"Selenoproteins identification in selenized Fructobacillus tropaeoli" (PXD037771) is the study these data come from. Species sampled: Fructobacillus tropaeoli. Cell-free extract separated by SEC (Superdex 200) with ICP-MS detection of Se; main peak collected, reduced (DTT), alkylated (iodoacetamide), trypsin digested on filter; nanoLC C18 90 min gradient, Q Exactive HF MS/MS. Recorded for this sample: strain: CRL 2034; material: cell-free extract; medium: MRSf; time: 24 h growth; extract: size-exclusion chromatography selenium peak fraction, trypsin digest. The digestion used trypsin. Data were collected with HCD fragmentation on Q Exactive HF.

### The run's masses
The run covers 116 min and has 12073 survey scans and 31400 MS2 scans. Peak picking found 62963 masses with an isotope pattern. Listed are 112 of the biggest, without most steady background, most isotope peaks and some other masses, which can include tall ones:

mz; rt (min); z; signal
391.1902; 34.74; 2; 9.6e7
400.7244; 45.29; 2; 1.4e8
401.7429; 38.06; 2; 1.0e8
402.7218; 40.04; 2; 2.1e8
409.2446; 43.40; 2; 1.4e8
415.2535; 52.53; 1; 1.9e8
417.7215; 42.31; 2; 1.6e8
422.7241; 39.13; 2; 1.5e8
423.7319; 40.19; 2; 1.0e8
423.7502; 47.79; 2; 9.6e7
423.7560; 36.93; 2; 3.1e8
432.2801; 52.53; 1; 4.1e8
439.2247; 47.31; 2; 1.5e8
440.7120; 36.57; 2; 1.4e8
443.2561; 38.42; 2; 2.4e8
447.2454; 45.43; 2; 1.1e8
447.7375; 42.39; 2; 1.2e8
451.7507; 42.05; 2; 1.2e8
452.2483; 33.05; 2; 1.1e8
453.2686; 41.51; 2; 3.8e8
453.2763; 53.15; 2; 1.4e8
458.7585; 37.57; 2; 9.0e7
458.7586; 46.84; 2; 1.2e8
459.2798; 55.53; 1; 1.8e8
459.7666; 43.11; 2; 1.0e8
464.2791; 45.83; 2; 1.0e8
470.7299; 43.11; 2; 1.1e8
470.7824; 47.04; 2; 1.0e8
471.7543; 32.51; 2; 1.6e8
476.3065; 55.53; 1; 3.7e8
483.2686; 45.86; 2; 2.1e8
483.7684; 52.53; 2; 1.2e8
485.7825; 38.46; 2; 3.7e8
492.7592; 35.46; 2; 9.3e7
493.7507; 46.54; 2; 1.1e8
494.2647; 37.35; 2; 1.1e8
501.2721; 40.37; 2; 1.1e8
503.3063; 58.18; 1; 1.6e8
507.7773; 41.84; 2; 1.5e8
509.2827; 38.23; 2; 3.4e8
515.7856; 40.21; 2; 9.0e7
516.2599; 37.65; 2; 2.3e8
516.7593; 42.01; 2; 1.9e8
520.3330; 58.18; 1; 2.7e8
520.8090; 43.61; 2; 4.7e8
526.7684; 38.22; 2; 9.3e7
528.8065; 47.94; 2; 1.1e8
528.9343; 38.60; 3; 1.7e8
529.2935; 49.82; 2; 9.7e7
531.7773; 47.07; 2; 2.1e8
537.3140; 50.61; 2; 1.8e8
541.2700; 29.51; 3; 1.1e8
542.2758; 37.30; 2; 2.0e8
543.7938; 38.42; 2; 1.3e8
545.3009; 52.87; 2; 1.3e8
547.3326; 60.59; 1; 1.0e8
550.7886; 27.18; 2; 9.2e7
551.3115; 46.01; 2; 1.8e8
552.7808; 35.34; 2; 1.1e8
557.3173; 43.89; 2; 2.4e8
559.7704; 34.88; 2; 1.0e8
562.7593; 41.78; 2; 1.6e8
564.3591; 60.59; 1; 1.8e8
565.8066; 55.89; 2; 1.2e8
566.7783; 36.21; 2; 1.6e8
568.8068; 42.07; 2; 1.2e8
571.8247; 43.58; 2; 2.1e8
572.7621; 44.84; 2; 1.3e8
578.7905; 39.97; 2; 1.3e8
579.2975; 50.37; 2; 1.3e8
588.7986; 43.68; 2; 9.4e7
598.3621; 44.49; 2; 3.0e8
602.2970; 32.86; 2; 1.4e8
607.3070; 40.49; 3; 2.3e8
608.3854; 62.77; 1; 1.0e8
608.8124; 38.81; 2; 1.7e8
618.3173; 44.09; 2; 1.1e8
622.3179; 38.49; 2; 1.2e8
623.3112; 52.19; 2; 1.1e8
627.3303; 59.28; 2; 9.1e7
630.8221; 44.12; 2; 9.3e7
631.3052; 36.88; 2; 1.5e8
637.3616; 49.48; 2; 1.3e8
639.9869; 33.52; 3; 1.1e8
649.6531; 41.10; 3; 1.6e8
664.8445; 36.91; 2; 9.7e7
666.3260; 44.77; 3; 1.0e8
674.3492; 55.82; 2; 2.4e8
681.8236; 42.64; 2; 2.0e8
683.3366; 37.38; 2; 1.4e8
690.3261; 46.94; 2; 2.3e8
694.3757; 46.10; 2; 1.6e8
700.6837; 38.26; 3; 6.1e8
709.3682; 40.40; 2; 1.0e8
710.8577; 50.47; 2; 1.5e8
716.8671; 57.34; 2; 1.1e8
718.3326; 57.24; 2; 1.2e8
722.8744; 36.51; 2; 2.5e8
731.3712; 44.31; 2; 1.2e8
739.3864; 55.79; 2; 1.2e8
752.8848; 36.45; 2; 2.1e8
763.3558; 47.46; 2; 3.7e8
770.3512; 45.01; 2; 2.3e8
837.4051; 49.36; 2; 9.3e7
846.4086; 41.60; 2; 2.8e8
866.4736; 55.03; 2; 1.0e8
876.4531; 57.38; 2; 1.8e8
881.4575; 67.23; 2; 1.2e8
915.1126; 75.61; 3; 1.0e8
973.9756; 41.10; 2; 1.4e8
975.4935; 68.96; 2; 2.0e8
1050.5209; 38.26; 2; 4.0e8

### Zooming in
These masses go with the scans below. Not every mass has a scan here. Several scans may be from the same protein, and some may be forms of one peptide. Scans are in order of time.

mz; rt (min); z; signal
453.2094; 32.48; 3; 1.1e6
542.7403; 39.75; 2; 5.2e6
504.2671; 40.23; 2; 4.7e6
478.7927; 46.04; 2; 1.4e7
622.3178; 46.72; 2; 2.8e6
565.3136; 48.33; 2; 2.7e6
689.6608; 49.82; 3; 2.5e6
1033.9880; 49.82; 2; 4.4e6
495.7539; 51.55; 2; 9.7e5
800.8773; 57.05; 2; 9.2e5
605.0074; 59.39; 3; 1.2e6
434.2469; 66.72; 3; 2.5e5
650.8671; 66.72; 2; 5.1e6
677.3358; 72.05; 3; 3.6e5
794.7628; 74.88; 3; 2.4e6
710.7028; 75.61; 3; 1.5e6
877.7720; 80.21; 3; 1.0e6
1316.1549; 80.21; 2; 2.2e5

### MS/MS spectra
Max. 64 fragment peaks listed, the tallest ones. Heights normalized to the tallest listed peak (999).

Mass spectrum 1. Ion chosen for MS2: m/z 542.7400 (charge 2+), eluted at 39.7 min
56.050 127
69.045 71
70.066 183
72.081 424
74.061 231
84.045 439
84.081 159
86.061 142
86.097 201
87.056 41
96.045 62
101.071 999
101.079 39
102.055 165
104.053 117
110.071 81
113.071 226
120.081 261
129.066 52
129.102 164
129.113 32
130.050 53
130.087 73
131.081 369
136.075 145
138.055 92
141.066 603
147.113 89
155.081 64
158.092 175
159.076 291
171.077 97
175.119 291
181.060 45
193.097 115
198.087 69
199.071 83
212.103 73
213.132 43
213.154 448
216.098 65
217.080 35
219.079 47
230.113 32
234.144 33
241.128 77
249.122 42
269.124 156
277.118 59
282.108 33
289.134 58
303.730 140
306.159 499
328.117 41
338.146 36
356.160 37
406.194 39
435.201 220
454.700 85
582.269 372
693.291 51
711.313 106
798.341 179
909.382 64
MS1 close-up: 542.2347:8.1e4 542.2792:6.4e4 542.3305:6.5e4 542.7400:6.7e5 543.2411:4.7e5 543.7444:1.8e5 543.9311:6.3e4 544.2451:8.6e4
Sequences that fit:
#1 GTQSEFEMR, probability 99%
Source protein: Proline--tRNA ligase (proS, A0ABM9MRV8)
Peak assignments: 74.061 immonium T, 84.045 immonium E-H2O, 101.071 immonium Q, 102.055 immonium E, 104.053 immonium M, 120.081 immonium F, 129.113 immonium R, 131.081 a2, 141.066 b2-H2O, 158.092 y1-NH3, 159.076 b2, 175.119 y1, 269.124 b3-H2O, 289.134 y2-NH3, 306.159 y2, 356.160 y5^2, 435.201 y3, 454.700 y7-H2O^2, 582.269 y4, 711.313 y5, 798.341 y6, 909.382 y7-NH3

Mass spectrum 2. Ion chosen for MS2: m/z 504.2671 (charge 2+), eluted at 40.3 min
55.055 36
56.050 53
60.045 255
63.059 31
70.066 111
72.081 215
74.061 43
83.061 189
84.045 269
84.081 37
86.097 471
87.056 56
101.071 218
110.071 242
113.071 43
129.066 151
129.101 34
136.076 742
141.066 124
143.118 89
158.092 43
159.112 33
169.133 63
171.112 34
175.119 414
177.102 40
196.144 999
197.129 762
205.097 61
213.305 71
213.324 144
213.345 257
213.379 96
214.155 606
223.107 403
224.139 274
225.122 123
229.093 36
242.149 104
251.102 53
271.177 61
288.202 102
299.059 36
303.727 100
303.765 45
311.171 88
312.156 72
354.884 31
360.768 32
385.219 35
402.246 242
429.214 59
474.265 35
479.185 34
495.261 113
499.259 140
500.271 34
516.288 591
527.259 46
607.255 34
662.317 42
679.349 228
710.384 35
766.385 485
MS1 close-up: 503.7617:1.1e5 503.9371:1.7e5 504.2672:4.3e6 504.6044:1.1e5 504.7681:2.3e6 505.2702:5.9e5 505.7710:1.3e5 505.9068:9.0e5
Sequences that fit:
#1 QLSYNNIR, probability 99%
Source protein: Bifunctional purine biosynthesis protein PurH (purH, A0A3F3H2U7)
Peak assignments: 60.045 immonium S, 84.045 immonium Q-NH3, 86.097 immonium L/I, 87.056 immonium N, 101.071 a1, 136.076 immonium Y, 158.092 y1-NH3, 175.119 y1, 214.155 a2, 223.107 internal-SY-CO, 224.139 b2-H2O, 225.122 b2-NH3, 229.093 internal-NN, 242.149 b2, 251.102 internal-SY, 271.177 y2-NH3, 288.202 y2, 311.171 b3-H2O, 312.156 b3-NH3, 385.219 y3-NH3, 402.246 y3, 479.185 internal-SYNN, 495.261 parent-H2O^2, 499.259 y4-NH3, 516.288 y4, 679.349 y5, 766.385 y6

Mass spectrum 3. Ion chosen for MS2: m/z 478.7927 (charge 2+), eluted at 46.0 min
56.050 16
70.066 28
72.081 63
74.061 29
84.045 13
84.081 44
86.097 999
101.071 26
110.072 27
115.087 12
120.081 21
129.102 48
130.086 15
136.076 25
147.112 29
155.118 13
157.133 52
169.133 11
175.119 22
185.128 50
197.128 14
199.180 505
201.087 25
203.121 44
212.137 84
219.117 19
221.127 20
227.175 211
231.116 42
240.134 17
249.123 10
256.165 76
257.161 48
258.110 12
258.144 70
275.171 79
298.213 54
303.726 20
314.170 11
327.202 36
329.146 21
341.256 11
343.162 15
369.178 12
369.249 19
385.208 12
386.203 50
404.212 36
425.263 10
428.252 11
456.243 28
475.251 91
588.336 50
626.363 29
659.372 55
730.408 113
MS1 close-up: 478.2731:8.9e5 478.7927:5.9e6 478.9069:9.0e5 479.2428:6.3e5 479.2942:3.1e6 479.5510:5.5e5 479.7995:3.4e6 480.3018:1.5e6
Sequences that fit:
#1 LLAAIAEQK, probability 99%
Source protein: Proline--tRNA ligase (proS, A0ABM9MRV8)
Peak assignments: 84.045 immonium E-H2O, 84.081 immonium K-NH3, 86.097 immonium L/I, 101.071 immonium Q, 129.102 y1-H2O, 130.086 y1-NH3, 147.112 y1, 157.133 internal-LA-CO, 185.128 internal-LA, 199.180 a2, 201.087 internal-AE, 227.175 b2, 256.165 internal-LAA, 257.161 y2-H2O, 258.110 internal-EQ, 258.144 y2-NH3, 275.171 y2, 298.213 b3, 314.170 internal-IAE, 327.202 internal-AAIA, 329.146 internal-AEQ, 341.256 a4, 369.249 b4, 385.208 internal-AIAE, 386.203 y3-H2O, 404.212 y3, 475.251 y4, 588.336 y5, 659.372 y6, 730.408 y7

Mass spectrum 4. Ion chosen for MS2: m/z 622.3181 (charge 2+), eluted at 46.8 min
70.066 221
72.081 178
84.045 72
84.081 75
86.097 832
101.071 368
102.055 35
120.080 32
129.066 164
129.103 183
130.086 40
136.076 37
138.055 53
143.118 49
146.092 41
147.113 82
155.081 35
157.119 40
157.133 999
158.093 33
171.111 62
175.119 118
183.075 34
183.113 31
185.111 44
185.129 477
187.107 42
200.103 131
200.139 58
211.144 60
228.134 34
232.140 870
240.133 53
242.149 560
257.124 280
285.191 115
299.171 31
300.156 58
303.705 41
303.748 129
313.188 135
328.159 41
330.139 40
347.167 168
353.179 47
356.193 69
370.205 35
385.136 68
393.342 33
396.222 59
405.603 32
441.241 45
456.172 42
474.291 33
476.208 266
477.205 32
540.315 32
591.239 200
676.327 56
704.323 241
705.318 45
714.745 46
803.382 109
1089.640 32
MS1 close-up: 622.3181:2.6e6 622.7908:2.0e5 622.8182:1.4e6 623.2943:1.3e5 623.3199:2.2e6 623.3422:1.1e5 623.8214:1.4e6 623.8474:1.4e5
Sequences that fit:
#1 ALGAQVLDEN(deam)GR, probability 99%
Source protein: Proline--tRNA ligase (proS, A0ABM9MRV8)
Peak assignments: 72.081 immonium V, 84.045 immonium E-H2O, 86.097 immonium L/I, 101.071 immonium Q, 102.055 immonium E, 129.066 internal-GA, 143.118 internal-LG-CO, 157.133 a2, 158.093 y1-NH3, 171.111 internal-LG, 175.119 y1, 185.129 b2, 200.103 internal-AQ, 200.139 internal-QV-CO, 228.134 internal-QV, 232.140 y2, 242.149 b3, 257.124 internal-GAQ, 285.191 a4, 299.171 internal-AQV, 313.188 b4, 330.139 y3-NH3, 347.167 y3, 356.193 internal-GAQV, 370.205 internal-LGAQ, 441.241 b5, 476.208 y4, 540.315 b6, 591.239 y5, 704.323 y6, 803.382 y7

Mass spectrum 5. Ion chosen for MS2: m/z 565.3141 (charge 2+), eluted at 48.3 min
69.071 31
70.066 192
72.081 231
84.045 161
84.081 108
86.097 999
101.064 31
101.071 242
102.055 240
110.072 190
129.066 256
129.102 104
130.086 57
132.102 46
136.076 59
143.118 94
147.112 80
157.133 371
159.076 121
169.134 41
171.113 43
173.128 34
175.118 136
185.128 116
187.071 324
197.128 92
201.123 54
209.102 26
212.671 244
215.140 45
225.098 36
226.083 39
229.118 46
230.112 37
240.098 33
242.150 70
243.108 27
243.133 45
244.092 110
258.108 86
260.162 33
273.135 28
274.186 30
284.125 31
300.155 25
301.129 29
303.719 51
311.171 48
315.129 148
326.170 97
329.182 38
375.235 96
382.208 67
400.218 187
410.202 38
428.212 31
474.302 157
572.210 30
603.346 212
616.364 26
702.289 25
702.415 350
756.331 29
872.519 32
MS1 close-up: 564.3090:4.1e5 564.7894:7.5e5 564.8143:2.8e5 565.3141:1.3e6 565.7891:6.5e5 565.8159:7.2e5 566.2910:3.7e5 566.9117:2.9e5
Sequences that fit:
#1 AGEGIVEVTVR, probability 99%
Source protein: Proline--tRNA ligase (proS, A0ABM9MRV8)
Peak assignments: 72.081 immonium V, 84.045 immonium E-H2O, 86.097 immonium L/I, 101.071 a2, 102.055 immonium E, 129.066 b2, 143.118 internal-GI-CO, 159.076 internal-GE-CO, 171.113 internal-GI, 173.128 internal-VT-CO, 175.118 y1, 187.071 internal-GE, 201.123 internal-VT, 226.083 internal-GEG-H2O, 229.118 internal-VE, 230.112 a3, 240.098 b3-H2O, 244.092 internal-GEG, 258.108 b3, 274.186 y2, 300.155 internal-EGI, 315.129 b4, 375.235 y3, 400.218 a5, 410.202 b5-H2O, 428.212 b5, 474.302 y4, 603.346 y5, 702.415 y6, 872.519 y8

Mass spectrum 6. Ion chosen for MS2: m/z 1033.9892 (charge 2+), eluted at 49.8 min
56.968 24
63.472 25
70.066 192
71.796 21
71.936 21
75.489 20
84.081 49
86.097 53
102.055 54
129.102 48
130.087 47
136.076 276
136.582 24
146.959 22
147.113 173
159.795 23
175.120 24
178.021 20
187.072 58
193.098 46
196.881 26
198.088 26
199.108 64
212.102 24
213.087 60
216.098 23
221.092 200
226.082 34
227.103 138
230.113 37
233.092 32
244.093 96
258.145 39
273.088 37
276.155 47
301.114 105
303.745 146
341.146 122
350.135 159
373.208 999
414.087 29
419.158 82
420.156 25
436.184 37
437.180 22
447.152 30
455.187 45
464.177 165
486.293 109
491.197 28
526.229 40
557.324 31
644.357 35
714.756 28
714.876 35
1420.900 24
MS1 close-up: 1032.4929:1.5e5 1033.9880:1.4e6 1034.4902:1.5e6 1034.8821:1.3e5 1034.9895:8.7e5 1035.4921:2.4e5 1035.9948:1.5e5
Sequences that fit:
#1 YGENPDQNAAVYTSALPEK, probability 99%
Source protein: Bifunctional purine biosynthesis protein PurH (purH, A0A3F3H2U7)
Peak assignments: 70.066 immonium P, 84.081 immonium K-NH3, 86.097 immonium L/I, 102.055 immonium E, 129.102 y1-H2O, 130.087 y1-NH3, 136.076 immonium Y, 147.113 y1, 187.072 internal-GE, 193.098 a2, 199.108 internal-PE-CO, 212.102 internal-NP, 213.087 internal-PD, 216.098 internal-EN-CO, 221.092 b2, 226.082 internal-EN-H2O, 227.103 internal-PE, 244.093 internal-EN, 258.145 y2-H2O, 276.155 y2, 301.114 internal-GEN, 341.146 internal-ENP, 350.135 b3, 373.208 y3, 436.184 a4, 447.152 b4-NH3, 455.187 internal-NPDQ, 464.177 b4, 486.293 y4, 526.229 internal-PDQNA, 557.324 y5, 644.357 y6

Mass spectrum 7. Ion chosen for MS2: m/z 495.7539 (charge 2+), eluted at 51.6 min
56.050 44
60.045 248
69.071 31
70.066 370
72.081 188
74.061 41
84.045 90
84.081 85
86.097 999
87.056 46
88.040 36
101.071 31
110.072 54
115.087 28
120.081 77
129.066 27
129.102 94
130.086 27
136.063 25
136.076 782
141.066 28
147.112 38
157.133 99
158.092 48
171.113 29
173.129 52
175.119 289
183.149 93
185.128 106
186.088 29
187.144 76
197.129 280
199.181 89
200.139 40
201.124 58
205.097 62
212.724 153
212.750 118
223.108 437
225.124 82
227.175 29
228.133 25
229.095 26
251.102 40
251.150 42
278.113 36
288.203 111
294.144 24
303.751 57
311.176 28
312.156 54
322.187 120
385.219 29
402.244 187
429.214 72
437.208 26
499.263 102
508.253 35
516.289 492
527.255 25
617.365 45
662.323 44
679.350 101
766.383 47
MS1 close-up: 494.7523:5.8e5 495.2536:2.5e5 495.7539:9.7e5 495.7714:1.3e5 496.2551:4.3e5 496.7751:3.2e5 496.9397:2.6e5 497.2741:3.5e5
Compared with scan 2, the neutral mass is about 17.03 Da lighter. Shared peaks include scan 2's y1, y2, y3, y4, y5 and y6. Shifted by that mass: that scan's b2 to 225.124.
Sequences that fit:
#1 (pyro)-QLSYNNIR, probability 99%
Source protein: Bifunctional purine biosynthesis protein PurH (purH, A0A3F3H2U7)
Peak assignments: 60.045 immonium S, 84.045 a1, 86.097 immonium L/I, 87.056 immonium N, 101.071 immonium Q, 136.076 immonium Y, 158.092 y1-NH3, 173.129 internal-LS-CO, 175.119 y1, 197.129 a2, 200.139 internal-NI-CO, 201.124 internal-LS, 223.108 internal-SY-CO, 225.124 b2, 228.133 internal-NI, 229.095 internal-NN, 251.102 internal-SY, 278.113 internal-YN, 288.203 y2, 294.144 b3-H2O, 312.156 b3, 385.219 y3-NH3, 402.244 y3, 499.263 y4-NH3, 516.289 y4, 662.323 y5-NH3, 679.350 y5, 766.383 y6

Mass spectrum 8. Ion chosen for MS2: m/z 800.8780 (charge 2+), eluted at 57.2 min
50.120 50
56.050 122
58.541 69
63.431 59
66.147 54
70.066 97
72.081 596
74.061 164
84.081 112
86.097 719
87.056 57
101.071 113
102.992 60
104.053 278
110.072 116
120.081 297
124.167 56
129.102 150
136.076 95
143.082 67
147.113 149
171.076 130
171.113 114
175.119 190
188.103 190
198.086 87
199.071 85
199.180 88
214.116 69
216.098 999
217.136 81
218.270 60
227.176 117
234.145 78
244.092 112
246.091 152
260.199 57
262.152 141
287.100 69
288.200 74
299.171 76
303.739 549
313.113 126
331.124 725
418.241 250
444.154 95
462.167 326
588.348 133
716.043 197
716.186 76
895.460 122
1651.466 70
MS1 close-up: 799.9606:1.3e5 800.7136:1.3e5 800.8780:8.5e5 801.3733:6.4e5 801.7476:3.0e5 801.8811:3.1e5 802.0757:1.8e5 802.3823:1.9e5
Sequences that fit:
#1 NTDMIMGSYGIGVSR, probability 99%
Source protein: Proline--tRNA ligase (proS, A0ABM9MRV8)
Peak assignments: 72.081 immonium V, 74.061 immonium T, 86.097 immonium L/I, 87.056 a1, 104.053 immonium M, 136.076 immonium Y, 171.113 internal-GI, 175.119 y1, 188.103 a2, 198.086 b2-H2O, 199.071 b2-NH3, 216.098 b2, 262.152 y2, 313.113 b3-H2O, 331.124 b3, 418.241 y4, 444.154 b4-H2O, 462.167 b4, 588.348 y6, 895.460 y9

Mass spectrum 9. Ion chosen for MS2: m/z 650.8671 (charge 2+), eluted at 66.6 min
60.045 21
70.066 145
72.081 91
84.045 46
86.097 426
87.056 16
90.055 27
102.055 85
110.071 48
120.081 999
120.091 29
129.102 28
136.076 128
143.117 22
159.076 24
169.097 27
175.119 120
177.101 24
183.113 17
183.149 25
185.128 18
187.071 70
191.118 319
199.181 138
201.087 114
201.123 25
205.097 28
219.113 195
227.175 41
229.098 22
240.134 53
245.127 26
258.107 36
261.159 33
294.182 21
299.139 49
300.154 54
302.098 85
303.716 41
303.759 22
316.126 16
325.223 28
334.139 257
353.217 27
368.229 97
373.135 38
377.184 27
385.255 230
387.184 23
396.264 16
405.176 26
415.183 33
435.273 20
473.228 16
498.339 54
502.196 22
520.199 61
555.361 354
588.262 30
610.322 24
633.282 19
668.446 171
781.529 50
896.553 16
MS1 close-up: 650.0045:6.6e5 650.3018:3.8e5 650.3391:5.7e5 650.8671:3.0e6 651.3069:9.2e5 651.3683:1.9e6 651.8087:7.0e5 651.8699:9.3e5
Sequences that fit:
#1 FADADLIGLPIR, probability 99%
Source protein: Proline--tRNA ligase (proS, A0ABM9MRV8)
Peak assignments: 70.066 immonium P, 86.097 immonium L/I, 120.081 immonium F, 159.076 internal-AD-CO, 175.119 y1, 187.071 internal-AD, 191.118 a2, 199.181 internal-LI-CO, 219.113 b2, 227.175 internal-LI, 258.107 internal-ADA, 300.154 internal-ADL, 302.098 internal-DAD, 316.126 b3-H2O, 334.139 b3, 368.229 y3-NH3, 373.135 internal-ADAD, 377.184 a4, 385.255 y3, 405.176 b4, 415.183 internal-DADL, 498.339 y4, 502.196 b5-H2O, 520.199 b5, 555.361 y5, 633.282 b6, 668.446 y6, 781.529 y7, 896.553 y8

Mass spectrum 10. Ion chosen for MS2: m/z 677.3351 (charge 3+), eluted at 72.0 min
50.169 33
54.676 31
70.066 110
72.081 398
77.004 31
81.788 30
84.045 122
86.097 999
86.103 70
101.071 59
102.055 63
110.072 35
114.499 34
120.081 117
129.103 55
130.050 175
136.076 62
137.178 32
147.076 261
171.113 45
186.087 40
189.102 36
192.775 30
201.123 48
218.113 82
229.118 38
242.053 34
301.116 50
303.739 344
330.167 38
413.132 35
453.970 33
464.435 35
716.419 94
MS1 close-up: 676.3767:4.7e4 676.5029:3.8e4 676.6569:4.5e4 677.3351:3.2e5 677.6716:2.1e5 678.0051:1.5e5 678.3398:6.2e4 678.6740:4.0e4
Sequences that fit:
#1 ISEVNESIAVLLDGQEDAQ, probability 25%
Source protein: Proline--tRNA ligase (proS, A0ABM9MRV8), if the peptide is right
Peak assignments: 72.081 immonium V, 84.045 immonium E-H2O, 86.097 immonium L/I, 101.071 immonium Q, 102.055 immonium E, 130.050 y1-NH3, 147.076 y1, 171.113 internal-AV, 186.087 internal-GQ, 201.123 b2, 218.113 y2, 229.118 internal-EV, 301.116 internal-DGQ, 330.167 b3

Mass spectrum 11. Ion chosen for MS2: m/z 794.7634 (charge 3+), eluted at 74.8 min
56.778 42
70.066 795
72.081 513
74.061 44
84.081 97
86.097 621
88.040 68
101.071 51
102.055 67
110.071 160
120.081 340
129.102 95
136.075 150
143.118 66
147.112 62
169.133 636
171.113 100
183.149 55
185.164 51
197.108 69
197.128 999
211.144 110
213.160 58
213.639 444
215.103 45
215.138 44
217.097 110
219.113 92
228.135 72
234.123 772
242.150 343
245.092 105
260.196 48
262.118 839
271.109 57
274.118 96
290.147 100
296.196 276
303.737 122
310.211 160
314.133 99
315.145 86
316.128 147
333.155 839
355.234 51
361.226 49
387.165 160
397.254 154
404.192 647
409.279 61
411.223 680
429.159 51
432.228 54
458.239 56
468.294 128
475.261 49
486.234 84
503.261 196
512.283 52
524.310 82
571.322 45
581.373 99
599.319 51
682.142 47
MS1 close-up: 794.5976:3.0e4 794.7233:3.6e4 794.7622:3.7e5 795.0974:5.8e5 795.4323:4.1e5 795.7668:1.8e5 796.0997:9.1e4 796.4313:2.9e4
Sequences that fit:
#1 NFAAVLPVVDPTDYEAVIAHLK, probability 90%
Source protein: Bifunctional purine biosynthesis protein PurH (purH, A0A3F3H2U7)
Peak assignments: 70.066 immonium P, 72.081 immonium V, 74.061 y1^2, 84.081 immonium K-NH3, 86.097 immonium L/I, 88.040 immonium D, 102.055 immonium E, 110.071 immonium H, 120.081 immonium F, 129.102 y1-H2O, 136.075 immonium Y, 143.118 internal-AV-CO, 147.112 y1, 169.133 internal-PV-CO, 171.113 internal-AV, 183.149 internal-LP-CO, 185.164 internal-VL-CO, 197.128 internal-PV, 211.144 internal-LP, 213.160 internal-VL, 215.103 internal-VD, 219.113 internal-FA, 234.123 a2, 242.150 internal-AAV, 245.092 b2-NH3, 260.196 y2, 262.118 b2, 290.147 internal-FAA, 296.196 internal-PVV, 310.211 internal-VLP, 314.133 internal-DPT, 315.145 b3-H2O, 316.128 b3-NH3, 333.155 b3, 355.234 internal-AAVL, 387.165 b4-NH3, 397.254 y3, 404.192 b4, 409.279 internal-VLPV, 411.223 internal-PVVD, 429.159 internal-DPTD, 468.294 y4, 486.234 b5-NH3, 503.261 b5, 581.373 y5, 599.319 b6-NH3

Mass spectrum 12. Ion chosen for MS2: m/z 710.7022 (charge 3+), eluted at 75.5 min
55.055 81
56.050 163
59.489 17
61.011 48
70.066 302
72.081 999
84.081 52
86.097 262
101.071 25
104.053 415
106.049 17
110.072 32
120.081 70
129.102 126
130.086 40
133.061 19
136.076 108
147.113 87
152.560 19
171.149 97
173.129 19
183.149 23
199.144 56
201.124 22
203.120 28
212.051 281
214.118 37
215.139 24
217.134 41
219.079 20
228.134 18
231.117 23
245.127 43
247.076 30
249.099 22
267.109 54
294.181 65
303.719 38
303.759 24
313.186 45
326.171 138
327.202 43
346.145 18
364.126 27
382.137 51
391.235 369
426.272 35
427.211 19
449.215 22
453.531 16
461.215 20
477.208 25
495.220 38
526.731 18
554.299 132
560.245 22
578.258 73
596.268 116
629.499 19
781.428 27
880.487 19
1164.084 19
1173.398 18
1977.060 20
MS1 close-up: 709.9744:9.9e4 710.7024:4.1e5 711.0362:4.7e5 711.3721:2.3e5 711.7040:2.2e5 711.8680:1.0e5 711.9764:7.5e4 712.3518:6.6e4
Sequences that fit:
#1 EHDITPIDMVVVNLYPFK, probability 99%
Source protein: Bifunctional purine biosynthesis protein PurH (purH, A0A3F3H2U7)
Peak assignments: 70.066 immonium P, 72.081 immonium V, 84.081 immonium K-NH3, 86.097 immonium L/I, 104.053 immonium M, 110.072 immonium H, 120.081 immonium F, 129.102 y1-H2O, 130.086 y1-NH3, 136.076 immonium Y, 147.113 y1, 171.149 internal-VV-CO, 199.144 internal-VV, 203.120 internal-MV-CO, 214.118 internal-VN, 215.139 internal-IT, 217.134 internal-PF-CO, 219.079 internal-DM-CO, 228.134 internal-NL, 231.117 internal-MV, 245.127 internal-PF, 247.076 internal-DM, 249.099 b2-H2O, 267.109 b2, 294.181 y2, 313.186 internal-VVN, 326.171 internal-PID, 327.202 internal-VNL, 346.145 internal-DMV, 364.126 b3-H2O, 382.137 b3, 391.235 y3, 426.272 internal-VVNL, 461.215 b8^2, 477.208 b4-H2O, 495.220 b4, 526.731 b9^2, 554.299 y4, 578.258 b5-H2O, 596.268 b5, 781.428 y6, 880.487 y7

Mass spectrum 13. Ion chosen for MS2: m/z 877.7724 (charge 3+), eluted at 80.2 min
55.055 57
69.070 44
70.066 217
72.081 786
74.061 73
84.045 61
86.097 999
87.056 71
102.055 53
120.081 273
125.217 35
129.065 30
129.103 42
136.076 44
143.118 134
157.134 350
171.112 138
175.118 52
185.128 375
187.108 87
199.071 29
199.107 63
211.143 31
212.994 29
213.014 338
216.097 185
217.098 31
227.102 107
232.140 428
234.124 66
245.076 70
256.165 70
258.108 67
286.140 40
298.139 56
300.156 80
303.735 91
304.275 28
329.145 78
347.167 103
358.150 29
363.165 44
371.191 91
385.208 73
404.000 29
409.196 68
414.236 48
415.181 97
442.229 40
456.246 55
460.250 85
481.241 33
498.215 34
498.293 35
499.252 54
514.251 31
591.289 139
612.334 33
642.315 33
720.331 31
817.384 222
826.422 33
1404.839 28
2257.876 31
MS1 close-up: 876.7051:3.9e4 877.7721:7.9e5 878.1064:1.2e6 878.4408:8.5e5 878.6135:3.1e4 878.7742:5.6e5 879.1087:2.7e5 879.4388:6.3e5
Sequences that fit:
#1 ALADAGLDVIGIEDVTNFPEMLDGR, probability 99%
Source protein: Bifunctional purine biosynthesis protein PurH (purH, A0A3F3H2U7)
Peak assignments: 70.066 immonium P, 72.081 immonium V, 74.061 immonium T, 84.045 immonium E-H2O, 86.097 immonium L/I, 87.056 immonium N, 102.055 immonium E, 120.081 immonium F, 129.065 internal-AG, 143.118 internal-GL-CO, 157.134 a2, 171.112 internal-GL, 175.118 y1, 185.128 b2, 199.107 internal-PE-CO, 216.097 internal-TN, 227.102 internal-PE, 232.140 y2, 245.076 internal-ED, 256.165 b3, 258.108 internal-ADA, 286.140 internal-GLD, 300.156 internal-LAD, 347.167 y3, 363.165 internal-TNF, 371.191 b4, 385.208 internal-GLDV, 409.196 y7^2, 414.236 a5, 415.181 internal-GIED, 442.229 b5, 460.250 y4, 481.241 b6-H2O, 499.252 b6, 591.289 y5, 612.334 b7, 720.331 y6, 817.384 y7, 826.422 b9

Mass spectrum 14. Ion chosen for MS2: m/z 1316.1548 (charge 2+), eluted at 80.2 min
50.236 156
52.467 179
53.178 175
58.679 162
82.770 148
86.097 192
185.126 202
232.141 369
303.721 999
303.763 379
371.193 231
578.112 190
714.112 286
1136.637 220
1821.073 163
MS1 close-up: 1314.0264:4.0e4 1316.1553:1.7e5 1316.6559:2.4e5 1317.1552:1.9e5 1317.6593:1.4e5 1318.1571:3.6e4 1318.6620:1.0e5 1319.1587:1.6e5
Same neutral mass as scan 13, in a different charge state and at about the same time. The peaks in common include that scan's b2, b4 and y2.
Sequences that fit:
#1 ALADAGLDVIGIEDVTNFPEMLDGR, probability 60%
Source protein: Bifunctional purine biosynthesis protein PurH (purH, A0A3F3H2U7), if the peptide is right
Peak assignments: 86.097 immonium L/I, 185.126 b2, 232.141 y2, 371.193 b4

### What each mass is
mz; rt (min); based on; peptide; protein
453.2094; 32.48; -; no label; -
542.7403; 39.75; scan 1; GTQSEFEMR; proS
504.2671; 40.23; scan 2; QLSYNNIR; purH
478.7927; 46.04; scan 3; LLAAIAEQK; proS
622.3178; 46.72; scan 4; ALGAQVLDEN(deam)GR; proS
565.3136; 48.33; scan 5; AGEGIVEVTVR; proS
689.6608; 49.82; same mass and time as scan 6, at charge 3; YGENPDQNAAVYTSALPEK; purH
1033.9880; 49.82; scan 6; YGENPDQNAAVYTSALPEK; purH
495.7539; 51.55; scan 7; (pyro)-QLSYNNIR; purH
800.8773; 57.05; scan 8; NTDMIMGSYGIGVSR; proS
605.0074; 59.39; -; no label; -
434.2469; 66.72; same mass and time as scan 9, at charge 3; FADADLIGLPIR; proS
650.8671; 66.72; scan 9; FADADLIGLPIR; proS
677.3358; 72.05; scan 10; ISEVNESIAVLLDGQEDAQ (only a guess); proS, if the peptide is right
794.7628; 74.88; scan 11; NFAAVLPVVDPTDYEAVIAHLK; purH
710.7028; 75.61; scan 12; EHDITPIDMVVVNLYPFK; purH
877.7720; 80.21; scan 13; ALADAGLDVIGIEDVTNFPEMLDGR; purH
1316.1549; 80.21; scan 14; ALADAGLDVIGIEDVTNFPEMLDGR (uncertain); purH, if the peptide is right

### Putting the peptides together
- Scans 1, 3, 4, 5, 8 and 9: 6 peptides of Proline--tRNA ligase (proS, A0ABM9MRV8). These scans cover residues 427-462, 522-533 and 540-559 of its 578 residues. Scan 10 may belong here too.
- Scans 2, 6, 7, 11, 12 and 13: 5 peptides of Bifunctional purine biosynthesis protein PurH (purH, A0A3F3H2U7). These scans cover residues 37-61, 88-105, 136-157, 209-227 and 240-247 of its 508 residues. Scan 14 may belong here too.